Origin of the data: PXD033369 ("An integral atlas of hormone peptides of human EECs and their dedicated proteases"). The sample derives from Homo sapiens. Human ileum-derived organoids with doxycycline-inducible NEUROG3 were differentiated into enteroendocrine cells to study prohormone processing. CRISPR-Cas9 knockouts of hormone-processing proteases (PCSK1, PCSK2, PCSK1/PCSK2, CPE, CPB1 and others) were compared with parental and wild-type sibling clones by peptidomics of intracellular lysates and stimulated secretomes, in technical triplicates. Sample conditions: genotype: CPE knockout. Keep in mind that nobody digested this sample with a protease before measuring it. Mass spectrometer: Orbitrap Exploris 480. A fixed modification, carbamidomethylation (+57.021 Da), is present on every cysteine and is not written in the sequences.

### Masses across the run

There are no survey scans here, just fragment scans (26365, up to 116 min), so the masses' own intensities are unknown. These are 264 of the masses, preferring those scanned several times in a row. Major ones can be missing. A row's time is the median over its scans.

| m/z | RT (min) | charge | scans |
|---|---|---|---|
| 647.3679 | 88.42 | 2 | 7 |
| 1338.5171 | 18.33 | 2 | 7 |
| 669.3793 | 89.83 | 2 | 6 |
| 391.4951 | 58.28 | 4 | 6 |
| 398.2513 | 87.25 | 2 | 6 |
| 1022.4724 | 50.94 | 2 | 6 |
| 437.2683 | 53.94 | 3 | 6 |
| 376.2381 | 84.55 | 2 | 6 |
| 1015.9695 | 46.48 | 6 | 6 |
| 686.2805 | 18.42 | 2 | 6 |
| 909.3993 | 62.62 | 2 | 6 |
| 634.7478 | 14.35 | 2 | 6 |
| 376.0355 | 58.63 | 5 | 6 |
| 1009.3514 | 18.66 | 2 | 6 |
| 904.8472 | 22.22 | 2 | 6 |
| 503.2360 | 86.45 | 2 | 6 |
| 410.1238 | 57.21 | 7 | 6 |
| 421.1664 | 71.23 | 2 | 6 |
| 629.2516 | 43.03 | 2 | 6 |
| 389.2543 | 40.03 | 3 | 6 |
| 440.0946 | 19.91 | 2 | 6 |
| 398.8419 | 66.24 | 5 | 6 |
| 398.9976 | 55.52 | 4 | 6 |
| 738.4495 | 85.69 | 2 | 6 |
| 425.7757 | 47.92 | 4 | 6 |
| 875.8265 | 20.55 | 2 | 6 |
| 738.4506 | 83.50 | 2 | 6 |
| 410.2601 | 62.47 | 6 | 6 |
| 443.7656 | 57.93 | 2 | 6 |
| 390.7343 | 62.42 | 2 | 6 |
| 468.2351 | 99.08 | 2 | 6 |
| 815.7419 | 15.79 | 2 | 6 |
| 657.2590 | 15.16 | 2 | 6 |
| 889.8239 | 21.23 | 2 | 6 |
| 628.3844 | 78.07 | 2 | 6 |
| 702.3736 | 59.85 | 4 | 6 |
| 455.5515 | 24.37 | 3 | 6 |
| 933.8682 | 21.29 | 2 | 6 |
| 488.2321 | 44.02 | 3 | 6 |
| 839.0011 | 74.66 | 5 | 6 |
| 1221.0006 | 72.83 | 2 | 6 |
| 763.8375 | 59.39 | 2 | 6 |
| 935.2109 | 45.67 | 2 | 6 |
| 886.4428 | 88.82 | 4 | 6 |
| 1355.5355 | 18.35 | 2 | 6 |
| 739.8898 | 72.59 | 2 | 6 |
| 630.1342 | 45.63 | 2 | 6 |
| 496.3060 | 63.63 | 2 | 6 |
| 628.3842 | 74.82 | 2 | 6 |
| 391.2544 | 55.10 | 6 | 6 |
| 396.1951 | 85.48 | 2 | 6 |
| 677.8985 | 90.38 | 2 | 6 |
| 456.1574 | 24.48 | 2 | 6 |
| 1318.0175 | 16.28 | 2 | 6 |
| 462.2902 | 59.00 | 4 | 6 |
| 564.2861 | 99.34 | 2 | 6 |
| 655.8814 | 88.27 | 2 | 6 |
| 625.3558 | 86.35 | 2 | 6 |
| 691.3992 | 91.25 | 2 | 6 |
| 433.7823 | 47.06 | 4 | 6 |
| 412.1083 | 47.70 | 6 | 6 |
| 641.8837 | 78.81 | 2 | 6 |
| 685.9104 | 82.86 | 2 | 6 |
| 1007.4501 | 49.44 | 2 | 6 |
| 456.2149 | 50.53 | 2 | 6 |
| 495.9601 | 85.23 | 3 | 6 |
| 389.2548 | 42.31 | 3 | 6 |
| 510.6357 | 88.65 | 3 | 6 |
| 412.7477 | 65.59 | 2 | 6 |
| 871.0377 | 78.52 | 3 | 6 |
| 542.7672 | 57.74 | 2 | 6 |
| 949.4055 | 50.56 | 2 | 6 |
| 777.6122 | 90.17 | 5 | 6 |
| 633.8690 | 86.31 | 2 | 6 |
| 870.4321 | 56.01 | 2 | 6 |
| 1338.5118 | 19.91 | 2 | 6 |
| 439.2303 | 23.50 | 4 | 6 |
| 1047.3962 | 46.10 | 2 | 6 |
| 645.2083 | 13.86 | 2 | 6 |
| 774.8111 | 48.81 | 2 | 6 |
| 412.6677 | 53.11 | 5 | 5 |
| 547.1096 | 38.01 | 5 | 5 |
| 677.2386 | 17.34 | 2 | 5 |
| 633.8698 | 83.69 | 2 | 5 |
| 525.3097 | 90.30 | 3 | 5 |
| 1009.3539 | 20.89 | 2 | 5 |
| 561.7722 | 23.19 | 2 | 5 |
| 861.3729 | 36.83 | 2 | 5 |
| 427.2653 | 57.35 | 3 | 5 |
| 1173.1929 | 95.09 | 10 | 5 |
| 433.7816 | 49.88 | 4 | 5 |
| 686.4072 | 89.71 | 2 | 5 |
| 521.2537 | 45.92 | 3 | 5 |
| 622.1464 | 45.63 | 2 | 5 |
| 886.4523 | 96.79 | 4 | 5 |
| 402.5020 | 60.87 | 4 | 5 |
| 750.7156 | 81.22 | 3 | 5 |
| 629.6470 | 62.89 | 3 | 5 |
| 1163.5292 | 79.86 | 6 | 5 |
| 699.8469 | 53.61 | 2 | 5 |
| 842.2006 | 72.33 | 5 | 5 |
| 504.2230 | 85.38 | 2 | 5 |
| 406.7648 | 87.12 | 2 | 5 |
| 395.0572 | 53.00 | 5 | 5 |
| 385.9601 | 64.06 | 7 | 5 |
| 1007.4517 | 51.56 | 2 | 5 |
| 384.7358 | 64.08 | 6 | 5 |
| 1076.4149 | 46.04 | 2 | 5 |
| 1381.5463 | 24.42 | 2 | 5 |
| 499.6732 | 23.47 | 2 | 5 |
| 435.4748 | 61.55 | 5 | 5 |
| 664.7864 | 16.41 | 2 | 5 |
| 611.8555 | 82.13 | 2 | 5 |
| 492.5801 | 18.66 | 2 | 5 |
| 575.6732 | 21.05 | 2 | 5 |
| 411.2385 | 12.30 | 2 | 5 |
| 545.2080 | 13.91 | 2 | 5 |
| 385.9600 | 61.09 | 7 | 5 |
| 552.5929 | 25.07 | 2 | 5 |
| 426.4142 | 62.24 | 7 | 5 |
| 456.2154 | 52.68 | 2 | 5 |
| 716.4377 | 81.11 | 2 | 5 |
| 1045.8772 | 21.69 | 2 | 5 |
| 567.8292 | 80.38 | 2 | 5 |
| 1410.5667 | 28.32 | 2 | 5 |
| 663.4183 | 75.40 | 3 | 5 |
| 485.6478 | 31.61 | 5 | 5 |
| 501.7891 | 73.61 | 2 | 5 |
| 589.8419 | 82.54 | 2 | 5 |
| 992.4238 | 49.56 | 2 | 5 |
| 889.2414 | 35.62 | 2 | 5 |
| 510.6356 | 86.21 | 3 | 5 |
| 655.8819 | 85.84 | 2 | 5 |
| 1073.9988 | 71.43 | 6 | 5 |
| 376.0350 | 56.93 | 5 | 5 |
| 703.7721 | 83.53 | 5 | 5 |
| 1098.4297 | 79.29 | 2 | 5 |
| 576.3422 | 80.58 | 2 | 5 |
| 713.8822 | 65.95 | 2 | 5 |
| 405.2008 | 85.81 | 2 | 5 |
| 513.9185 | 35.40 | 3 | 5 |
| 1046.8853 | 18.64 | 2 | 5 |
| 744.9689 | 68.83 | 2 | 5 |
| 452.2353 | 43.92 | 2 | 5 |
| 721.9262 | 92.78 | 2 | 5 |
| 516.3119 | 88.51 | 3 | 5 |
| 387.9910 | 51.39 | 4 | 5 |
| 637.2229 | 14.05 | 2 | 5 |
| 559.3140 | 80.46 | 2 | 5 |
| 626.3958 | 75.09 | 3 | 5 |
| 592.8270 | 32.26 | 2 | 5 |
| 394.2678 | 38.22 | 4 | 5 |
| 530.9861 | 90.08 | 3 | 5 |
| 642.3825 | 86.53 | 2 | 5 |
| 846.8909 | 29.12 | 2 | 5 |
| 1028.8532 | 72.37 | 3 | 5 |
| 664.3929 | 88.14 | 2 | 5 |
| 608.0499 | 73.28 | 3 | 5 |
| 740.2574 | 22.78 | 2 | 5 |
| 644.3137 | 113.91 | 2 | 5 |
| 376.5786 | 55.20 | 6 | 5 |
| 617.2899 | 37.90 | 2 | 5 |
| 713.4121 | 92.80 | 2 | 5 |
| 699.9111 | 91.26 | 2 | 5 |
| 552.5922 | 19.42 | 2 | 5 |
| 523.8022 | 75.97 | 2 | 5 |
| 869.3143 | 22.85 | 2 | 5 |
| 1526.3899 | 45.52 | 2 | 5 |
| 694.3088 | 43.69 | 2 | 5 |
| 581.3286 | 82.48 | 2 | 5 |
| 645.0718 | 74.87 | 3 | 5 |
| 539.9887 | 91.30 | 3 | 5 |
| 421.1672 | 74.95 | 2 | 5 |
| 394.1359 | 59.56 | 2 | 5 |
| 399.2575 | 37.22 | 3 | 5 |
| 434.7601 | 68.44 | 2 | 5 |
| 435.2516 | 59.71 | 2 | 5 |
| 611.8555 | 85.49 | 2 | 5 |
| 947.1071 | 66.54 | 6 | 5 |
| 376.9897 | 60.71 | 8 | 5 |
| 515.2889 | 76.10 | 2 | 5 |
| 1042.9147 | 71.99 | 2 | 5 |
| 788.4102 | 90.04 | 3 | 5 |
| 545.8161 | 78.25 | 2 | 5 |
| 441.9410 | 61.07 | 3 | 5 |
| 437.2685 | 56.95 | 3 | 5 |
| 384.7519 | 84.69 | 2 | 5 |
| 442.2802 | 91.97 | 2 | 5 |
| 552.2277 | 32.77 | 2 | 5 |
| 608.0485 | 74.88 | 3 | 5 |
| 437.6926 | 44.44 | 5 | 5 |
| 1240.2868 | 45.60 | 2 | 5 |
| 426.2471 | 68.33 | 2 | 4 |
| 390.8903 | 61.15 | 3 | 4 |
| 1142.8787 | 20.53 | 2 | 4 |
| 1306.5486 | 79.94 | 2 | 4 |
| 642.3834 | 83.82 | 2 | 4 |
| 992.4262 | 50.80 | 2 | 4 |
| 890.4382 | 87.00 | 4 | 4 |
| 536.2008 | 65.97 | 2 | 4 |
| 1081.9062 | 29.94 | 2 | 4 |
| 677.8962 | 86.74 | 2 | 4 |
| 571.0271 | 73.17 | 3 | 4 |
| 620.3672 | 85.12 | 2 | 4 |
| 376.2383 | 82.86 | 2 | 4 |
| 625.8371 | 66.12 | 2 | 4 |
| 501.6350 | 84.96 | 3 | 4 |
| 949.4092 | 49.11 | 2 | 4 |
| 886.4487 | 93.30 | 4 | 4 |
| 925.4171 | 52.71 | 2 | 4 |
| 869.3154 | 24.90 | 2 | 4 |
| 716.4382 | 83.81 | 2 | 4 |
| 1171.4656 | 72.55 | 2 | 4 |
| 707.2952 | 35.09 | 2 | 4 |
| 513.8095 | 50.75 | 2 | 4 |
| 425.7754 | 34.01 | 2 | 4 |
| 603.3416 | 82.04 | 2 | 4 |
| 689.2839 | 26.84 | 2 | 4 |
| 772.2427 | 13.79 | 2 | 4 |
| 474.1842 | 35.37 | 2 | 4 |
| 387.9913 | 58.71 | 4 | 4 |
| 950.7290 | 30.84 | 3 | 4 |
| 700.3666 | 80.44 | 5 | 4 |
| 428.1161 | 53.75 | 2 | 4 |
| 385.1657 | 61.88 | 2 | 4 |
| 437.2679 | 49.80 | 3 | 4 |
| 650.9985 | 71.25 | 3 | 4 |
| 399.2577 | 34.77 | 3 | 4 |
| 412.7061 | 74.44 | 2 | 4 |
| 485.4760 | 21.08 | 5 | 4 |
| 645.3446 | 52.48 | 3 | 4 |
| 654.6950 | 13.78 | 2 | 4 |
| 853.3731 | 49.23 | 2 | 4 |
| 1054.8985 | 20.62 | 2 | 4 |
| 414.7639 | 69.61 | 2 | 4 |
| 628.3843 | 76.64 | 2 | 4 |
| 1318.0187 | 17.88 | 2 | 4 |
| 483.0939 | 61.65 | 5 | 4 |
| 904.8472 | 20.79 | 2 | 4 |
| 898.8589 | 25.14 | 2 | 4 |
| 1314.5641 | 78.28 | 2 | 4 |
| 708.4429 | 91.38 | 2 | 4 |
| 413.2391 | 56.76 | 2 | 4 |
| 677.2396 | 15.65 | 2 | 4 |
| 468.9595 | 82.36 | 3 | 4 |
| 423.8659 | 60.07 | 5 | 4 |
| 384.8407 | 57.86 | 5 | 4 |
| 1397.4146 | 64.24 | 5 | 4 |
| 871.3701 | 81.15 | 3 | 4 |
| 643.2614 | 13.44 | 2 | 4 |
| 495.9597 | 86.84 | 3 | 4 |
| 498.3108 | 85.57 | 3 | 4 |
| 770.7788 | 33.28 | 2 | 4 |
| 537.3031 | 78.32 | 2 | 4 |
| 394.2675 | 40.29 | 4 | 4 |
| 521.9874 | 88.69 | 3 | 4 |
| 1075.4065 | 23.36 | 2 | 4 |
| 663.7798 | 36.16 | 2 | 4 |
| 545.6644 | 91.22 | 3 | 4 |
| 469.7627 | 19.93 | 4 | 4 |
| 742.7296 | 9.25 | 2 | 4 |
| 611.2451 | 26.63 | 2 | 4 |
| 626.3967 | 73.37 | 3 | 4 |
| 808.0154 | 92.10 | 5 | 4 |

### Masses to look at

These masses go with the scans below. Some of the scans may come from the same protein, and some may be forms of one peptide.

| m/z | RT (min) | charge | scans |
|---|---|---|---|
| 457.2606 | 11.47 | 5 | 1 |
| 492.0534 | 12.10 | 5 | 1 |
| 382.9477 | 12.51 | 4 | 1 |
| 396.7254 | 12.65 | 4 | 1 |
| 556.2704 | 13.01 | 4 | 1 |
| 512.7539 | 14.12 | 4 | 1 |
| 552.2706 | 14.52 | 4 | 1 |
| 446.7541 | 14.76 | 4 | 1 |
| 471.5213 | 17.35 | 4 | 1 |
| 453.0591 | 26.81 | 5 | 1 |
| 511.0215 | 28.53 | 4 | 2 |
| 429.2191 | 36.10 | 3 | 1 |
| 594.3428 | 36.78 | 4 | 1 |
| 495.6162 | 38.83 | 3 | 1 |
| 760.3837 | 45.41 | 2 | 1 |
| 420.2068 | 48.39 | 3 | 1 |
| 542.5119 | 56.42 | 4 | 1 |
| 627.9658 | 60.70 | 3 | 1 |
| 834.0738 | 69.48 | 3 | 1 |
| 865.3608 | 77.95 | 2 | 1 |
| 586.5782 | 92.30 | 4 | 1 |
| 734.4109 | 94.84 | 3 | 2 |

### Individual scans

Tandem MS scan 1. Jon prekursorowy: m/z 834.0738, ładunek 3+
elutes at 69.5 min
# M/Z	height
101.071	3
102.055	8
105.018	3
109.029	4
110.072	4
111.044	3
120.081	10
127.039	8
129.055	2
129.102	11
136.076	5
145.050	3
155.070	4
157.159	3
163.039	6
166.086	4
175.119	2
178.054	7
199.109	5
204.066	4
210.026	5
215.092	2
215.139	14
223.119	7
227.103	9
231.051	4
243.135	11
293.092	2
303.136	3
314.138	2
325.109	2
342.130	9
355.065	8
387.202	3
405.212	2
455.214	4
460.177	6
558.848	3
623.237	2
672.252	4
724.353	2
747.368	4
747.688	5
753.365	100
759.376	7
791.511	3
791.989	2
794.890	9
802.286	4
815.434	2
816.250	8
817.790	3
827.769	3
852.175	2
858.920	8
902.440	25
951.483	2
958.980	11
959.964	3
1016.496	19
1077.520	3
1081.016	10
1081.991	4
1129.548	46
Matches:
1. LEPEDLSQAAEQDEMRLELQR 90%
Source protein: Somatostatin (SST, P61278)
Assigned peaks:
Q immonium 101.071
E immonium 102.055
y1 175.119
a2 215.139
b2 243.135
internal-PED 342.130
internal-PEDL 455.214
y19³⁺ 753.365
y12²⁺ 759.376
y13²⁺ 794.890
y14²⁺ 858.920
y15²⁺ 902.440
y16²⁺ 958.980
y17²⁺ 1016.496
y18²⁺ 1081.016
y19²⁺ 1129.548

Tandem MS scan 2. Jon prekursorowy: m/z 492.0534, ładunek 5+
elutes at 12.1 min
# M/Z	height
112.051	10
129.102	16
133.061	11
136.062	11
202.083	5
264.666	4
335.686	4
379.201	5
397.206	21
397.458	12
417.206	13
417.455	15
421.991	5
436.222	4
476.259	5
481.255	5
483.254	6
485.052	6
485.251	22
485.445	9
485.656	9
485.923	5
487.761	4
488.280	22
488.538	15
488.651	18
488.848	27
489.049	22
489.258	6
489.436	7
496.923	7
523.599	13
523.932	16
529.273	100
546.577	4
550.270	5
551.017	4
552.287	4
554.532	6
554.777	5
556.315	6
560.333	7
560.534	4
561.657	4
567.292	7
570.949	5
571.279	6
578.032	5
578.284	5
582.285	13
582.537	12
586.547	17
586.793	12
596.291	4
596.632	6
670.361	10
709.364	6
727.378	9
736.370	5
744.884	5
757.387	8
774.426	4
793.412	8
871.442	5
Matches:
1. LQRSANSNPAMAPRERKAGCKN 90%
Source protein: Somatostatin (SST, P61278)
Assigned peaks:
y1 133.061
b6²⁺ 335.686
b7²⁺ 379.201
b8²⁺ 436.222
p-NH3⁵⁺ 488.651
p-NH3⁵⁺ iso1 488.848
p-NH3⁵⁺ iso2 489.049
y13³⁺ 496.923
y14³⁺ 529.273
b5 556.315
y15³⁺ 567.292
y16³⁺ 596.291
b6 670.361
y12²⁺ 709.364
y13-NH3²⁺ 736.370
y13²⁺ 744.884
b7 757.387
y14²⁺ 793.412
b8 871.442

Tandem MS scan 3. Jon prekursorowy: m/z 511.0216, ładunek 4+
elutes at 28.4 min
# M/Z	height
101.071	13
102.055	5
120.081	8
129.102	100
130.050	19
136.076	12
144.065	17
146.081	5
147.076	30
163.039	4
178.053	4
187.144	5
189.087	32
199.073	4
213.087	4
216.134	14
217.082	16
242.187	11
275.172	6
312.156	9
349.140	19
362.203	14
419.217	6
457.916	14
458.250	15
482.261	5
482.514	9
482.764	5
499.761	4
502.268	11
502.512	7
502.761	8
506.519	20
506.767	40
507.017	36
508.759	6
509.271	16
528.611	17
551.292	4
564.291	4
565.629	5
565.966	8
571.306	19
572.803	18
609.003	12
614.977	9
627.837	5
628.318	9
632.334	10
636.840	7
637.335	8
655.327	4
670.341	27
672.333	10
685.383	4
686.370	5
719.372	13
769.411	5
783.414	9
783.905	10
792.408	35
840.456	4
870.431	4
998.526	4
Matches:
1. DTIKPDVQKSKEYFSKQ 99%
Source protein: Peroxiredoxin-1 (PRDX1, Q06830)
Assigned peaks:
Q immonium 101.071
E immonium 102.055
F immonium 120.081
y1-NH3 130.050
Y immonium 136.076
y1 147.076
a2 189.087
b2-H2O 199.073
internal-PD 213.087
internal-KS 216.134
b2 217.082
internal-IK 242.187
y2 275.172
b3-H2O 312.156
y3 362.203
y11³⁺ 457.916
y11³⁺ iso1 458.250
y16⁴⁺ 482.261
y16⁴⁺ iso1 482.514
y16⁴⁺ iso2 482.764
p-H2O⁴⁺ 506.519
p-NH3⁴⁺ 506.767
p-NH3⁴⁺ iso1 507.017
y8²⁺ 508.759
y4 509.271
y13³⁺ 528.611
y9-NH3²⁺ 564.291
y14³⁺ 571.306
y9²⁺ 572.803
y15³⁺ 609.003
y10-H2O²⁺ 627.837
y10-NH3²⁺ 628.318
b16³⁺ 632.334
y10²⁺ 636.840
b6 670.341
y5 672.333
y11²⁺ 686.370
b7 769.411
y13-H2O²⁺ 783.414
y13-NH3²⁺ 783.905
y13²⁺ 792.408

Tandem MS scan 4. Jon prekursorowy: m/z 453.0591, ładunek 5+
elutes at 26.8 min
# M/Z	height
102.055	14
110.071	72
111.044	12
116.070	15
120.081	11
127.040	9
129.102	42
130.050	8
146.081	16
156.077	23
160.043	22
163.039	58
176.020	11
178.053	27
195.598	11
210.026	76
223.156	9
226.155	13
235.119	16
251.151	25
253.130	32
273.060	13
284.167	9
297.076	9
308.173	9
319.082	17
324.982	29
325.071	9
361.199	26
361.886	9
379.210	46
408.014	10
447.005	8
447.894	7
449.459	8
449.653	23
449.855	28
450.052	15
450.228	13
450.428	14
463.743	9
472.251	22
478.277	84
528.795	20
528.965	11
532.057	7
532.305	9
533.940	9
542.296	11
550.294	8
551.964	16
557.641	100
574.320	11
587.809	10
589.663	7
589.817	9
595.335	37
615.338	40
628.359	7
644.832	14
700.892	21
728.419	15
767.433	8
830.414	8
Matches:
1. HLQVLSTRNENKLLPKHPH 99%
Source protein: Desmoglein-2 (DSG2, Q14126)
Assigned peaks:
E immonium 102.055
H immonium 110.071
y1 156.077
y3²⁺ 195.598
a2 223.156
internal-PK 226.155
y2-H2O 235.119
b2 251.151
y2 253.130
y5²⁺ 308.173
b3-H2O 361.199
y9³⁺ 361.886
b3 379.210
p-H2O⁵⁺ 449.459
p-NH3⁵⁺ 449.653
p-NH3⁵⁺ iso1 449.855
p-NH3⁵⁺ iso2 450.052
b4 478.277
y14³⁺ 557.641
b10²⁺ 589.817
y15³⁺ 595.335
y5 615.338
y16³⁺ 628.359
y6 728.419
b13²⁺ 767.433

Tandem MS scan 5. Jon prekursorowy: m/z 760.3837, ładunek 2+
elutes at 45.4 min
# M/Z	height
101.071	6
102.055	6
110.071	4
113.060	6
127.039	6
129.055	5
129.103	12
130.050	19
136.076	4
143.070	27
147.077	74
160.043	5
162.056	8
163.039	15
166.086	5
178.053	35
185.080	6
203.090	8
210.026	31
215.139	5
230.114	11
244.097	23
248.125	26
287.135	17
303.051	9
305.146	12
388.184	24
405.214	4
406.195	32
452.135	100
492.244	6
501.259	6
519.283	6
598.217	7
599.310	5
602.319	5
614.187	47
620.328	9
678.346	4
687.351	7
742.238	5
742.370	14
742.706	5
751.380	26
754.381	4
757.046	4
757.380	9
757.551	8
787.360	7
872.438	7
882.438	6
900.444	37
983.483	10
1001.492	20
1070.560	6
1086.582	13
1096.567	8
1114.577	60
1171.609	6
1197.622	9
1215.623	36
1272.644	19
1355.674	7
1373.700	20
Matches:
1. EGSEDRIITITGTQ 99%
Source protein: Heterogeneous nuclear ribonucleoprotein K (HNRNPK, P61978)
Assigned peaks:
Q immonium 101.071
a1 102.055
y1-NH3 130.050
y1 147.077
internal-IT 215.139
y2-H2O 230.114
y2 248.125
y3-H2O 287.135
y3 305.146
y4-H2O 388.184
y4 406.195
b9-H2O²⁺ 492.244
y5 519.283
b11-H2O²⁺ 599.310
y6-H2O 602.319
y6 620.328
b13-H2O²⁺ 678.346
b13²⁺ 687.351
p-H2O²⁺ 751.380
b7 787.360
b8-H2O 882.438
b8 900.444
b9-H2O 983.483
b9 1001.492
a10 1086.582
b10-H2O 1096.567
b10 1114.577
b11-H2O 1197.622
b11 1215.623
b12 1272.644
b13-H2O 1355.674
b13 1373.700

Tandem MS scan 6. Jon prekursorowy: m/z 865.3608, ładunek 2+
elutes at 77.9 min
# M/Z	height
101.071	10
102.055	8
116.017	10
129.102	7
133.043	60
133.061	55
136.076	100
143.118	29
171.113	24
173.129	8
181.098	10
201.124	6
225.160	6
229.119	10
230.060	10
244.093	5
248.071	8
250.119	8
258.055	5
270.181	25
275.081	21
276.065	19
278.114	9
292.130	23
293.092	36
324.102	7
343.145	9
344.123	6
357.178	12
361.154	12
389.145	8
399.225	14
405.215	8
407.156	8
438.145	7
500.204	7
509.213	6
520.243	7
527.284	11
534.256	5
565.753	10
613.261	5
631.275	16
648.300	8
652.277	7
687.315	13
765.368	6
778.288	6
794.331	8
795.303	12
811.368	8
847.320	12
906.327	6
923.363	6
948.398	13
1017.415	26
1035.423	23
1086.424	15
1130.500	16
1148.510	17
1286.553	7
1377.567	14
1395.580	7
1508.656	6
Matches: no reliable match

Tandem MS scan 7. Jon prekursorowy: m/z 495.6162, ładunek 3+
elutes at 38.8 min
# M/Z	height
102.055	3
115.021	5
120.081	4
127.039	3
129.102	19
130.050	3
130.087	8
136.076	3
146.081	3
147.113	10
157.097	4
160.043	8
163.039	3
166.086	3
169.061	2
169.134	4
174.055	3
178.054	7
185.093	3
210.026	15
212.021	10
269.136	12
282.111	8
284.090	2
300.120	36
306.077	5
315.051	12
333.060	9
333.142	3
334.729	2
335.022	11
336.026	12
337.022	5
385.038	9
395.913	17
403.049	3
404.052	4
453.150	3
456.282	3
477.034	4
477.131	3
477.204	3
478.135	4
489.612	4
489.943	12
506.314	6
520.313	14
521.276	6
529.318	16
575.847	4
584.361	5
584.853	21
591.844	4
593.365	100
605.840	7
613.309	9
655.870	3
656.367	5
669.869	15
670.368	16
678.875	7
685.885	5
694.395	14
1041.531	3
Matches:
1. PSDPRLRQFLQK 90%
Source protein: Somatostatin (SST, P61278)
Assigned peaks:
F immonium 120.081
y1-H2O 129.102
y1-NH3 130.087
y1 147.113
a2 157.097
b2 185.093
b3-H2O 282.111
b3 300.120
y9³⁺ 395.913
p-H2O³⁺ 489.612
p-NH3³⁺ 489.943
y9-NH3²⁺ 584.853
y9²⁺ 593.365
b10²⁺ 605.840
b11²⁺ 669.869
b11²⁺ iso1 670.368
y11-NH3²⁺ 685.885
y11²⁺ 694.395

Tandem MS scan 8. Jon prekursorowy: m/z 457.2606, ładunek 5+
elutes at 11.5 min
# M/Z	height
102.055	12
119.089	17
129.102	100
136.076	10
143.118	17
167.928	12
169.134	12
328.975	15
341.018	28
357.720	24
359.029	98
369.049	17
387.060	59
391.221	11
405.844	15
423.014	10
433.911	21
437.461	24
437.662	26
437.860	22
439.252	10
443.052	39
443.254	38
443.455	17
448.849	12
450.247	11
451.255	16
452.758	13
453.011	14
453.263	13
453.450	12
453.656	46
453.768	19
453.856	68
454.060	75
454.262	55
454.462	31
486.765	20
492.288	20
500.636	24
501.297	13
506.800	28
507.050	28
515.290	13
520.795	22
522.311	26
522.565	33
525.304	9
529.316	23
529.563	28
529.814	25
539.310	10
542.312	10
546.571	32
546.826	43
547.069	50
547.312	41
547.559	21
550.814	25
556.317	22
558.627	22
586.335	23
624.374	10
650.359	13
Matches:
1. PKRKVSSAEGAAKEEPKRRSA 90%
Source protein: Non-histone chromosomal protein HMG-14 (HMGN1, P05114)
Assigned peaks:
E immonium 102.055
y6²⁺ 357.720
y10³⁺ 391.221
y12³⁺ 433.911
p-H2O⁵⁺ 453.656
p-NH3⁵⁺ 453.856
p-NH3⁵⁺ iso1 454.060
p-NH3⁵⁺ iso2 454.262
p-NH3⁵⁺ iso3 454.462
y8²⁺ 486.765
b9²⁺ 492.288
b10²⁺ 520.795
b11-H2O²⁺ 547.312
y9²⁺ 550.814
b11²⁺ 556.317
y16³⁺ 558.627
y10²⁺ 586.335
y12²⁺ 650.359

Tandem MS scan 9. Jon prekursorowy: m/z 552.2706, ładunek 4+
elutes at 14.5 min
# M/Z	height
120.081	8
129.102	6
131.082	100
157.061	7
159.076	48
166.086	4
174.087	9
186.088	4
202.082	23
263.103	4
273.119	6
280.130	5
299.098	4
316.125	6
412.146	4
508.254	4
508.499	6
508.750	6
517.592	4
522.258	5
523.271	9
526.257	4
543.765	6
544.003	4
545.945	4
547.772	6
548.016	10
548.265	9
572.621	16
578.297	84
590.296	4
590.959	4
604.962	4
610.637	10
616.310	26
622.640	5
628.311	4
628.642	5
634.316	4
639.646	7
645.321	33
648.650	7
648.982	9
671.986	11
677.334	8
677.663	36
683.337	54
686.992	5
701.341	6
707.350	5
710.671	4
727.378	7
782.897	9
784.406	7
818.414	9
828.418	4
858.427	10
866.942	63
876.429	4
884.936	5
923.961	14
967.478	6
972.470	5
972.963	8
Matches:
1. SANSNPAMAPRERKAGCKNF 90%
Source protein: Somatostatin (SST, P61278)
Assigned peaks:
F immonium 120.081
a2 131.082
b2 159.076
y1 166.086
internal-NS-CO 174.087
internal-AN 186.088
internal-NS 202.082
y2-NH3 263.103
b3 273.119
y2 280.130
internal-NSN 316.125
y14³⁺ 545.945
p-H2O⁴⁺ 547.772
p-NH3⁴⁺ 548.016
p-NH3⁴⁺ iso1 548.265
y15³⁺ 578.297
y16³⁺ 616.310
y17³⁺ 645.321
y18³⁺ 683.337
y13²⁺ 782.897
y14²⁺ 818.414
y15-NH3²⁺ 858.427
y15²⁺ 866.942
y16²⁺ 923.961
y17²⁺ 967.478

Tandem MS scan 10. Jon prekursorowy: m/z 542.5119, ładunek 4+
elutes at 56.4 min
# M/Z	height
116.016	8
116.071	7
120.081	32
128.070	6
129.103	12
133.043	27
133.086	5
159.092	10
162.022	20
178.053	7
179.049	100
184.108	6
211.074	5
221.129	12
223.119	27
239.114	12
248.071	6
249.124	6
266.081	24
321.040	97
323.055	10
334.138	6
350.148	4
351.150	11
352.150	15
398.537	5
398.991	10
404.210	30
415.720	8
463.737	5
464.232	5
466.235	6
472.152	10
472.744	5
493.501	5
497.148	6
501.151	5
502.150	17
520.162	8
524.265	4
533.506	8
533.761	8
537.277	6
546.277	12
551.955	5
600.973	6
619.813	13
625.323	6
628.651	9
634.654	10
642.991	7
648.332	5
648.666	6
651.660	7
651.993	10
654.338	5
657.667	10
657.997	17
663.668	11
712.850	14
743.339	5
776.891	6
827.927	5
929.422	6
Matches:
1. ERKAGCKNFFWKTFTSC 99%
Source protein: Somatostatin (SST, P61278)
Assigned peaks:
F immonium 120.081
C(cam) immonium 133.043
W immonium 159.092
y1 179.049
y2-H2O 248.071
y2 266.081
b7²⁺ 415.720
b8-H2O²⁺ 463.737
b8-NH3²⁺ 464.232
b8²⁺ 472.744
b9-H2O²⁺ 537.277
b9²⁺ 546.277
b13³⁺ 551.955
b14³⁺ 600.973
b10²⁺ 619.813
b15³⁺ 634.654
b16³⁺ 663.668
b11²⁺ 712.850
y6 743.339
b12²⁺ 776.891
y7 929.422

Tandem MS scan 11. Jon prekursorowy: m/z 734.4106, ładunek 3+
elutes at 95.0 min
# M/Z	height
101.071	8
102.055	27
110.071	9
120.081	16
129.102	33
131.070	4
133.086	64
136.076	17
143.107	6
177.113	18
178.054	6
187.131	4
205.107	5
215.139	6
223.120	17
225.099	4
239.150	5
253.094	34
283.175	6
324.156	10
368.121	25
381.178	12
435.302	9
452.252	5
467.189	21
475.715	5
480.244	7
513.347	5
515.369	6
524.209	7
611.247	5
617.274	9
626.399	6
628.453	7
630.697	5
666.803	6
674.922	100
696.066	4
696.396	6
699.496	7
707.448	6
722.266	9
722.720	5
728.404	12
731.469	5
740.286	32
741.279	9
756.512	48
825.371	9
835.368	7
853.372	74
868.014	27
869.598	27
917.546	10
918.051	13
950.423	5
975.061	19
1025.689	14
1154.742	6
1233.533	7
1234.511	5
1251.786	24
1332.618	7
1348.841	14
Matches:
1. DHDVGSELPPEGVLGALLRVK 90%
Source protein: ProSAAS (PCSK1N, Q9UHG2)
Assigned peaks:
E immonium 102.055
H immonium 110.071
y1-H2O 129.102
a2 225.099
b2 253.094
internal-PPE 324.156
b3 368.121
internal-PPEG 381.178
y8²⁺ 435.302
b4 467.189
b9²⁺ 475.715
internal-PPEGV 480.244
y10²⁺ 513.347
y4 515.369
b5 524.209
b6 611.247
b12²⁺ 617.274
y12²⁺ 626.399
y5 628.453
b13²⁺ 666.803
y13²⁺ 674.922
y20³⁺ 696.066
y20³⁺ iso1 696.396
y6 699.496
b7-H2O 722.266
p-H2O³⁺ 728.404
y14²⁺ 731.469
b7 740.286
y7 756.512
b8-H2O 835.368
b8 853.372
y17²⁺ 868.014
y8 869.598
y18²⁺ 917.546
y18²⁺ iso1 918.051
b9 950.423
y19²⁺ 975.061
y10 1025.689
y11 1154.742
b12 1233.533
y12 1251.786
b13 1332.618
y13 1348.841

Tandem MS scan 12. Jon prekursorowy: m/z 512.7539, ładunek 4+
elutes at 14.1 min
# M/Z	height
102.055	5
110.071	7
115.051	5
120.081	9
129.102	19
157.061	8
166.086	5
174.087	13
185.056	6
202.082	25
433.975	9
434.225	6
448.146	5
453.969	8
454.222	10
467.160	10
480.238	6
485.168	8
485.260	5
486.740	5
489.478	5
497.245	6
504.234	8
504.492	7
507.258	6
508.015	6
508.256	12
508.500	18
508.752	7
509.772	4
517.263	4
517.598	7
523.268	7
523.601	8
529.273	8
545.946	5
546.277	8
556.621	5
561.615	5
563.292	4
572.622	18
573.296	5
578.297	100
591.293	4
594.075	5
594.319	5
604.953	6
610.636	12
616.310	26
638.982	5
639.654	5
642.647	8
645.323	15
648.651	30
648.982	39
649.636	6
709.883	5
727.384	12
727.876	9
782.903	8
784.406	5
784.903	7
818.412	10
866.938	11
Compared with scan 9, this peptide measures about 158.07 Da lighter. The peaks in common include that scan's y1, y13²⁺, y14²⁺, y14³⁺, y15²⁺, y15³⁺, y16³⁺ and y17³⁺.
Matches:
1. NSNPAMAPRERKAGCKNF 90%
Source protein: Somatostatin (SST, P61278)
Assigned peaks:
E immonium 102.055
F immonium 120.081
y1 166.086
a2 174.087
b2-NH3 185.056
b2 202.082
y15⁴⁺ 433.975
y15⁴⁺ iso1 434.225
p-H2O⁴⁺ 508.256
p-NH3⁴⁺ 508.500
p-NH3⁴⁺ iso1 508.752
y14³⁺ 545.946
y9-H2O²⁺ 546.277
y15³⁺ 578.297
y16³⁺ 616.310
y17³⁺ 645.323
y13²⁺ 782.903
y14²⁺ 818.412
y15²⁺ 866.938

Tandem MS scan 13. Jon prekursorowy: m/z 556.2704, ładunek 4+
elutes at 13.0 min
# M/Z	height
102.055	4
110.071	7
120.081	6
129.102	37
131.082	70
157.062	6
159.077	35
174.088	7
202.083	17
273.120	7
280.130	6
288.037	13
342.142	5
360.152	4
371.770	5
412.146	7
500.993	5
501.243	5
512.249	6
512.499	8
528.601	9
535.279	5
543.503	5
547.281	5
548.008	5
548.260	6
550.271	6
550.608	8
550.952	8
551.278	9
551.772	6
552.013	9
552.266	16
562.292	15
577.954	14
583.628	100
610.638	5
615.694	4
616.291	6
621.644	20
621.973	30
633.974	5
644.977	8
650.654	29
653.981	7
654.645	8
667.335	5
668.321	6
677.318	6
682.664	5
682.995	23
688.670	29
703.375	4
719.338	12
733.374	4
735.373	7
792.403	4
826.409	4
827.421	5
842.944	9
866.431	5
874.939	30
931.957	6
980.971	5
Compared with scan 9, the neutral mass is about 16.00 Da heavier. Shared peaks include scan 9's b2, b3 and y2. Moved by the same mass, divided by the ion's charge: that scan's y14²⁺ to 826.409, y14³⁺ to 551.278, y15²⁺ to 874.939, y15³⁺ to 583.628, y16²⁺ to 931.957.
Matches:
1. SANSNPAM(+15.99)APRERKAGCKNF 90%
Source protein: Somatostatin (SST, P61278)
Assigned peaks:
E immonium 102.055
F immonium 120.081
a2 131.082
b2 159.077
internal-NS-CO 174.088
internal-NS 202.083
b3 273.120
y2 280.130
b4-H2O 342.142
b4 360.152
b11-H2O²⁺ 548.260
y14³⁺ 551.278
p-H2O⁴⁺ 551.772
p-NH3⁴⁺ 552.013
p-NH3⁴⁺ iso1 552.266
y15³⁺ 583.628
y16³⁺ 621.644
y16³⁺ iso1 621.973
y17³⁺ 650.654
y18³⁺ 688.670
y14²⁺ 826.409
y15-CH4SO²⁺ 842.944
y15-NH3²⁺ 866.431
y15²⁺ 874.939
y16²⁺ 931.957

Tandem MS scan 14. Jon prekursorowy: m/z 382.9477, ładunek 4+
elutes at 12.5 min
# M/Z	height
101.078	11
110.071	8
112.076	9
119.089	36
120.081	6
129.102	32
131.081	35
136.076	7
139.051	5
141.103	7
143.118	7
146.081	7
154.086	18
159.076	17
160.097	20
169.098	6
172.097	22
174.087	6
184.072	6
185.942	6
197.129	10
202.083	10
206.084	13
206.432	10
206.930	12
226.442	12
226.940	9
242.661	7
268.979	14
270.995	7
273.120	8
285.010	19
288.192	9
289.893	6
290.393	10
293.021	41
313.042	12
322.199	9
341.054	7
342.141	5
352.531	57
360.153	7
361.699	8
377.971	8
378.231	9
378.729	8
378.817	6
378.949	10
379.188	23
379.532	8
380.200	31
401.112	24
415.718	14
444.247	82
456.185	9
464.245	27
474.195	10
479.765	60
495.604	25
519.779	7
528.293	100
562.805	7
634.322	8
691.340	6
Compared with scan 9, the neutral mass is about 677.29 Da lighter. Recurring here: scan 9's b2 and b3. Moved by the same mass, divided by the ion's charge: scan 9's y13²⁺ to 444.247 (y7²⁺ here), y14²⁺ to 479.765 (y8²⁺ here), y15²⁺ to 528.293 (y9²⁺ here), y15³⁺ to 352.531 (y9³⁺ here).
Matches:
1. SANSNPAMAPRERK 99%
Source protein: Somatostatin (SST, P61278)
Assigned peaks:
y1-H2O 129.102
a2 131.081
b2 159.076
b3 273.120
b4-H2O 342.141
y9³⁺ 352.531
b4 360.153
y6²⁺ 378.729
y7²⁺ 444.247
b5-H2O 456.185
b5 474.195
y8²⁺ 479.765
y9-NH3²⁺ 519.779
y9²⁺ 528.293

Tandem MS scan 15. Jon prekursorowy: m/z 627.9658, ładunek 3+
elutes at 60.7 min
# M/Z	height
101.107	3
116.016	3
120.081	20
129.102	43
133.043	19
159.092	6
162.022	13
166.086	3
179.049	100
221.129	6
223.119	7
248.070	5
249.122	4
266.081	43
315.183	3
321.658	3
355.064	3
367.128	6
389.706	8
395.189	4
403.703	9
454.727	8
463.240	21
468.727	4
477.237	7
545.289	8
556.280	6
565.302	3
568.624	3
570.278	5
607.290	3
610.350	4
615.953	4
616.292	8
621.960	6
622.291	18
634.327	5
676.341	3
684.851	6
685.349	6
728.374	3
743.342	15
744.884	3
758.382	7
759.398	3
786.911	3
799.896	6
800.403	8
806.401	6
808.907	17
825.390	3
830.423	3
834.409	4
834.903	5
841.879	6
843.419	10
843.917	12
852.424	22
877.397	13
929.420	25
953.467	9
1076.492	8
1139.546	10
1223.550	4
Compared with scan 10, this peptide measures about 285.14 Da lighter. Shared peaks include that scan's y1, y2, y6 and y7. Moved by the same mass, divided by the ion's charge: scan 10's b9²⁺ to 403.703 (b7²⁺ here), b10²⁺ to 477.237 (b8²⁺ here), b11²⁺ to 570.278 (b9²⁺ here), b12²⁺ to 634.327 (b10²⁺ here).
Matches:
1. KAGCKNFFWKTFTSC 99%
Source protein: Somatostatin (SST, P61278)
Assigned peaks:
a1 101.107
b3-H2O²⁺ 120.081
C(cam) immonium 133.043
W immonium 159.092
y1 179.049
internal-TF-CO 221.129
y2-H2O 248.070
internal-TF 249.122
y2 266.081
internal-WK 315.183
b6-NH3²⁺ 321.658
y3 367.128
b7-NH3²⁺ 395.189
b7²⁺ 403.703
b8-NH3²⁺ 468.727
b8²⁺ 477.237
b5 545.289
b9²⁺ 570.278
p-H2O³⁺ 621.960
p-NH3³⁺ 622.291
b10²⁺ 634.327
b11-NH3²⁺ 676.341
b11²⁺ 684.851
b11²⁺ iso1 685.349
y6 743.342
b12²⁺ 758.382
b13-H2O²⁺ 799.896
b13-H2O²⁺ iso1 800.403
b7 806.401
b13²⁺ 808.907
y13²⁺ 841.879
b14-H2O²⁺ 843.419
b14-NH3²⁺ 843.917
b14²⁺ 852.424
y14²⁺ 877.397
y7 929.420
b8 953.467
y8 1076.492
b9 1139.546
y9 1223.550

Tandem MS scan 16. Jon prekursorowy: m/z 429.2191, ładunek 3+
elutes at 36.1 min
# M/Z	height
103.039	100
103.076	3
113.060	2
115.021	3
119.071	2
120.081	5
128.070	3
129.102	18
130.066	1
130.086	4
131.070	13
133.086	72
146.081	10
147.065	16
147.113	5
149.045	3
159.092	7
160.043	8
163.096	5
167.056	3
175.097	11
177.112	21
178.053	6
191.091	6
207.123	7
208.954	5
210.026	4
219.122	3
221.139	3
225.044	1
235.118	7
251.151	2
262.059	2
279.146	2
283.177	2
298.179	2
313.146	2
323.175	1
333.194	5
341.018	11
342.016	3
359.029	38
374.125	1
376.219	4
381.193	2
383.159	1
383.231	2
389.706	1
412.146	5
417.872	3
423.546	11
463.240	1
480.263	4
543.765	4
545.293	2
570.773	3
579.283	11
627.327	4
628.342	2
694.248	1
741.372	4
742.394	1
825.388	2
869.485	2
Relative to scan 15, this peptide measures about 596.24 Da lighter. Shared peaks include that scan's b5. Moved by the same mass, divided by the ion's charge: scan 15's y8 to 480.263 (y3 here), y13²⁺ to 543.765 (y8²⁺ here), y14²⁺ to 579.283 (y9²⁺ here).
Matches:
1. KAGCKNFFWK 90%
Source protein: Somatostatin (SST, P61278)
Assigned peaks:
b3-H2O²⁺ 120.081
y1-H2O 129.102
y1-NH3 130.086
y1 147.113
W immonium 159.092
y2 333.194
p-NH3³⁺ 423.546
y3-NH3 463.240
y3 480.263
y8²⁺ 543.765
b5 545.293
y9-NH3²⁺ 570.773
y9²⁺ 579.283
y4 627.327
y5 741.372

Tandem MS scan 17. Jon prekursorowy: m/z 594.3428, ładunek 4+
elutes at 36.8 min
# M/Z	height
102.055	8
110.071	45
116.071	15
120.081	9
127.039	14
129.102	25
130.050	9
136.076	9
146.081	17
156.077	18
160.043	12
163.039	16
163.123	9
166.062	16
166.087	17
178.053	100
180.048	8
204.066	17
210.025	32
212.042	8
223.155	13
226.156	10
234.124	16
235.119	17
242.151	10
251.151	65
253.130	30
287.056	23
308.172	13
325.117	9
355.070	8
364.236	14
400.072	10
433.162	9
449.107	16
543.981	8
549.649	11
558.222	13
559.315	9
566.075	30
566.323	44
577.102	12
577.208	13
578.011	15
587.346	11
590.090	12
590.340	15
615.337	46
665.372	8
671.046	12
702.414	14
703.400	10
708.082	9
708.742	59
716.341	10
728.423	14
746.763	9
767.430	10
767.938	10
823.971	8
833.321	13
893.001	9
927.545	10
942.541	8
Relative to scan 4, this peptide measures about 113.08 Da heavier. Shared peaks include that scan's y1, y2, y5, y5²⁺ and y6. Moved by the same mass, divided by the ion's charge: scan 4's b2 to 364.236 (b3 here), b13²⁺ to 823.971 (b14²⁺ here).
Matches:
1. LHLQVLSTRNENKLLPKHPH 90%
Source protein: Desmoglein-2 (DSG2, Q14126)
Assigned peaks:
E immonium 102.055
H immonium 110.071
y1 156.077
a2 223.155
y2-H2O 235.119
b2 251.151
y2 253.130
y5²⁺ 308.172
b3 364.236
b14³⁺ 549.649
y19⁴⁺ 566.075
y19⁴⁺ iso1 566.323
b15³⁺ 587.346
p-NH3⁴⁺ 590.090
p-NH3⁴⁺ iso1 590.340
y5 615.337
y17³⁺ 671.046
b18³⁺ 708.082
y18³⁺ 708.742
y6 728.423
b13²⁺ 767.430
b13²⁺ iso1 767.938
b14²⁺ 823.971

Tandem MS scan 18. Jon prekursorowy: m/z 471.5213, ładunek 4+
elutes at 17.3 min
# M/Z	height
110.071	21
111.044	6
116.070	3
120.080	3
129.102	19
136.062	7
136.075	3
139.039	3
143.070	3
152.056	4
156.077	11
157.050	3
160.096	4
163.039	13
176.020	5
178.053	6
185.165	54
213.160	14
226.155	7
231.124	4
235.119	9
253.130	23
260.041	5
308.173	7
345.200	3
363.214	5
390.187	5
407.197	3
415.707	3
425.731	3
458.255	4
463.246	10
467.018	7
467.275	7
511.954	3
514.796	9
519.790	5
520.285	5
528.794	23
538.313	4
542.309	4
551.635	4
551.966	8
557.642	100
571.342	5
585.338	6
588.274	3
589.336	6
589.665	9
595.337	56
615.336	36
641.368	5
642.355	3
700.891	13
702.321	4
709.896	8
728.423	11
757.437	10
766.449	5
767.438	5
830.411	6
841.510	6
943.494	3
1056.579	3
Against scan 4, the neutral mass is about 378.20 Da lighter. Recurring here: that scan's y1, y2, y5, y5²⁺, y6, y14³⁺ and y15³⁺.
Matches:
1. VLSTRNENKLLPKHPH 99%
Source protein: Desmoglein-2 (DSG2, Q14126)
Assigned peaks:
H immonium 110.071
y1 156.077
a2 185.165
b2 213.160
internal-PK 226.155
y2-H2O 235.119
y2 253.130
y5²⁺ 308.173
internal-PKH 363.214
y3 390.187
p-H2O⁴⁺ 467.018
y14³⁺ 557.642
y15³⁺ 595.337
y5 615.336
y6 728.423
y7 841.510

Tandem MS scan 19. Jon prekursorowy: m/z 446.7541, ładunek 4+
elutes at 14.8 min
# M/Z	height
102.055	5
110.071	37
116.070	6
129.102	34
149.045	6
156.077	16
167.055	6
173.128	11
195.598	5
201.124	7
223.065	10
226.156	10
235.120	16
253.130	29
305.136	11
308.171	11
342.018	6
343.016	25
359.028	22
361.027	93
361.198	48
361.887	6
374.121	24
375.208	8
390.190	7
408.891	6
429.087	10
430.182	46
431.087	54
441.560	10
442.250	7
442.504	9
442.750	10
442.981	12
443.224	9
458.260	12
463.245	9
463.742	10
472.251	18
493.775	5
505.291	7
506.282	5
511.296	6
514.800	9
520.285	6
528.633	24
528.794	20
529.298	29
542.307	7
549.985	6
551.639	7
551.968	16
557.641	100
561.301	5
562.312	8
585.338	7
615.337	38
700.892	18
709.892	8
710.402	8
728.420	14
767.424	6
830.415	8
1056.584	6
Against scan 18, this peptide measures about 99.07 Da lighter. The peaks in common include that scan's y1, y2, y3, y5, y5²⁺, y6 and y14³⁺.
Matches:
1. LSTRNENKLLPKHPH 99%
Source protein: Desmoglein-2 (DSG2, Q14126)
Assigned peaks:
E immonium 102.055
H immonium 110.071
y1 156.077
a2 173.128
y3²⁺ 195.598
b2 201.124
y2-H2O 235.120
y2 253.130
y5²⁺ 308.171
y9³⁺ 361.887
y3 390.190
p-H2O⁴⁺ 442.250
p-H2O⁴⁺ iso1 442.504
b8-H2O²⁺ 463.245
b8-NH3²⁺ 463.742
b8²⁺ 472.251
b13³⁺ 511.296
b9-NH3²⁺ 520.285
y13³⁺ 528.633
b9²⁺ 528.794
y14³⁺ 557.641
b10²⁺ 585.338
y5 615.337
y6 728.420
b9 1056.584

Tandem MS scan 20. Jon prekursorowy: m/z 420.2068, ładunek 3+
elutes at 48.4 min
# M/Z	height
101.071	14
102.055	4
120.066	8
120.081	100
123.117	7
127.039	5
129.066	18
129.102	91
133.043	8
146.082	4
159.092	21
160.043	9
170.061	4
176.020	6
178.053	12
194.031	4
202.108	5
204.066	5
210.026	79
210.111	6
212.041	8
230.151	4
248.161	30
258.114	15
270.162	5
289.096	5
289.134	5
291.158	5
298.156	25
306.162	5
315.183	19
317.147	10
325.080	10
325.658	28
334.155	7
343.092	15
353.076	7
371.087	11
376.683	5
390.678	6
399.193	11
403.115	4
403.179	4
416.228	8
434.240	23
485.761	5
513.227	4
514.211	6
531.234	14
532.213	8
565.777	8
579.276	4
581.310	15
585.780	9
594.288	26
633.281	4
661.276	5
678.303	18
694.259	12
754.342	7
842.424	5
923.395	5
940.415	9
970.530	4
Matches:
1. AGCKNFFWKT 99%
Source protein: Somatostatin (SST, P61278)
Assigned peaks:
a2 101.071
y1-H2O 102.055
y1 120.066
F immonium 120.081
b2 129.066
C(cam) immonium 133.043
W immonium 159.092
y2-H2O 230.151
y2 248.161
b3 289.096
internal-CK 289.134
y4²⁺ 291.158
internal-FW-CO 306.162
internal-WK 315.183
internal-FW 334.155
internal-CKN 403.179
y3-H2O 416.228
y3 434.240
y7²⁺ 485.761
b5-H2O 513.227
b5-NH3 514.211
b5 531.234
y8²⁺ 565.777
y4 581.310
y9-NH3²⁺ 585.780
y9²⁺ 594.288
b6-NH3 661.276
b6 678.303
y6 842.424

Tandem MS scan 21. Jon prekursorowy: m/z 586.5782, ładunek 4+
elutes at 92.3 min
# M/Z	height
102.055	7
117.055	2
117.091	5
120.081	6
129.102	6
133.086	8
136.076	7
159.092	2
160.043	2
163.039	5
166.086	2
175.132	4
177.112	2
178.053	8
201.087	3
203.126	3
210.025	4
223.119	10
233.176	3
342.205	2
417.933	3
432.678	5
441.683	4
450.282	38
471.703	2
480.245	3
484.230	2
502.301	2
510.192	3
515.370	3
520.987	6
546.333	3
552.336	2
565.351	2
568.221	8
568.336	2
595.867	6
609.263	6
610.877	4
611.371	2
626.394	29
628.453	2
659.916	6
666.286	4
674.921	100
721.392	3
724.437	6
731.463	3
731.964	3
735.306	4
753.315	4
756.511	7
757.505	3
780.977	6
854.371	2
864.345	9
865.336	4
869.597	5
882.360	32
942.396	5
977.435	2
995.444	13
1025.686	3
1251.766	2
Compared with scan 11, the neutral mass is about 142.07 Da heavier. Recurring here: that scan's y4, y5, y7, y8, y10, y12²⁺, y13²⁺ and y14²⁺. Shifted by that mass: scan 11's b3 to 510.192 (b5 here), b4 to 609.263 (b6 here), b5 to 666.286 (b7 here), b6 to 753.315 (b8 here), b7 to 882.360 (b9 here).
Matches:
1. AADHDVGSELPPEGVLGALLRVK 90%
Source protein: ProSAAS (PCSK1N, Q9UHG2)
Assigned peaks:
E immonium 102.055
y1-H2O 129.102
y12³⁺ 417.933
b9-H2O²⁺ 432.678
b9²⁺ 441.683
y13³⁺ 450.282
internal-PPEGV 480.245
b5 510.192
y4 515.370
b6 609.263
y12²⁺ 626.394
y5 628.453
b7 666.286
y13²⁺ 674.921
y14²⁺ 731.463
y14²⁺ iso1 731.964
b8-H2O 735.306
b8 753.315
y7 756.511
a9 854.371
b9-H2O 864.345
y8 869.597
b9 882.360
b10-H2O 977.435
b10 995.444
y10 1025.686

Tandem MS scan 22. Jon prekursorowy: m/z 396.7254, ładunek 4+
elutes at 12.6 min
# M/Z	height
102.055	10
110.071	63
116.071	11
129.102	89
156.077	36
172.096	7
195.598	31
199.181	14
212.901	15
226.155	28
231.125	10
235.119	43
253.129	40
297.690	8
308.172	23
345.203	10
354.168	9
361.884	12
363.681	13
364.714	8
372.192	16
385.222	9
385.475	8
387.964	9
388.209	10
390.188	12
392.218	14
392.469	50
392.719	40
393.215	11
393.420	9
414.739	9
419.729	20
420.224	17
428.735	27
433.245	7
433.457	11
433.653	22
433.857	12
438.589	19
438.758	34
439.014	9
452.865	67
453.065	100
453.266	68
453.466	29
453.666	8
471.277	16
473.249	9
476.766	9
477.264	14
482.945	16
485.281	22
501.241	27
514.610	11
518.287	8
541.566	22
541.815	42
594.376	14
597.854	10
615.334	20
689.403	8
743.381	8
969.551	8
Compared with scan 19, the neutral mass is about 200.11 Da lighter. The peaks in common include that scan's y1, y2, y3, y3²⁺, y5, y5²⁺ and y9³⁺. Shifted by that mass, divided by the ion's charge: scan 19's b9²⁺ to 428.735 (b7²⁺ here), b10²⁺ to 485.281 (b8²⁺ here).
Matches:
1. TRNENKLLPKHPH 99%
Source protein: Desmoglein-2 (DSG2, Q14126)
Assigned peaks:
E immonium 102.055
H immonium 110.071
y1 156.077
y3²⁺ 195.598
y2-H2O 235.119
y2 253.129
y5²⁺ 308.172
y9³⁺ 361.884
b6-NH3²⁺ 363.681
y6²⁺ 364.714
y3 390.188
p-H2O⁴⁺ 392.218
p-NH3⁴⁺ 392.469
p-NH3⁴⁺ iso1 392.719
b7-H2O²⁺ 419.729
b7-NH3²⁺ 420.224
b7²⁺ 428.735
a4 473.249
b8-NH3²⁺ 476.766
b8²⁺ 485.281
b4 501.241
y4 518.287
b10²⁺ 597.854
y5 615.334
b6 743.381
b8 969.551

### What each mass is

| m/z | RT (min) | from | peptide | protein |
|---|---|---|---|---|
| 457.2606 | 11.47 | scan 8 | PKRKVSSAEGAAKEEPKRRSA | HMGN1 |
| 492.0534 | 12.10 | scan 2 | LQRSANSNPAMAPRERKAGCKN | SST |
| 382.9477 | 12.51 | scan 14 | SANSNPAMAPRERK | SST |
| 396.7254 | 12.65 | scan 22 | TRNENKLLPKHPH | DSG2 |
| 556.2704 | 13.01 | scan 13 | SANSNPAM(+15.99)APRERKAGCKNF | SST |
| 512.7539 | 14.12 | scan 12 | NSNPAMAPRERKAGCKNF | SST |
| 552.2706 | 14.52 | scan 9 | SANSNPAMAPRERKAGCKNF | SST |
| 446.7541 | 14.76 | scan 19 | LSTRNENKLLPKHPH | DSG2 |
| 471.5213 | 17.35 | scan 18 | VLSTRNENKLLPKHPH | DSG2 |
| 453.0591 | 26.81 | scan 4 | HLQVLSTRNENKLLPKHPH | DSG2 |
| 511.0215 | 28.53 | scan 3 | DTIKPDVQKSKEYFSKQ | PRDX1 |
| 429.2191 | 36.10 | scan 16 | KAGCKNFFWK | SST |
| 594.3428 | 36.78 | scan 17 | LHLQVLSTRNENKLLPKHPH | DSG2 |
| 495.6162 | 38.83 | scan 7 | PSDPRLRQFLQK | SST |
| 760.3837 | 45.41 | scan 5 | EGSEDRIITITGTQ | HNRNPK |
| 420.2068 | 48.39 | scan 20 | AGCKNFFWKT | SST |
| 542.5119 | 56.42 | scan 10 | ERKAGCKNFFWKTFTSC | SST |
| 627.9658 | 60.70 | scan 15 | KAGCKNFFWKTFTSC | SST |
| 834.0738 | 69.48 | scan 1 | LEPEDLSQAAEQDEMRLELQR | SST |
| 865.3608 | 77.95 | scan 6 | unassigned | - |
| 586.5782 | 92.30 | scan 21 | AADHDVGSELPPEGVLGALLRVK | PCSK1N |
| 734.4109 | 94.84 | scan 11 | DHDVGSELPPEGVLGALLRVK | PCSK1N |

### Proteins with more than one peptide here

- Scans 1, 2, 7, 9, 10, 12, 13, 14, 15, 16 and 20: 10 peptides of Somatostatin (SST, P61278). These scans cover residues 26-37 and 68-116 of its 116 residues.
- Scans 4, 17, 18, 19 and 22: 5 peptides of Desmoglein-2 (DSG2, Q14126). These scans cover residues 24-43 of its 1118 residues.
- Scans 11 and 21: 2 peptides of ProSAAS (PCSK1N, Q9UHG2). These scans cover residues 221-243 of its 260 residues.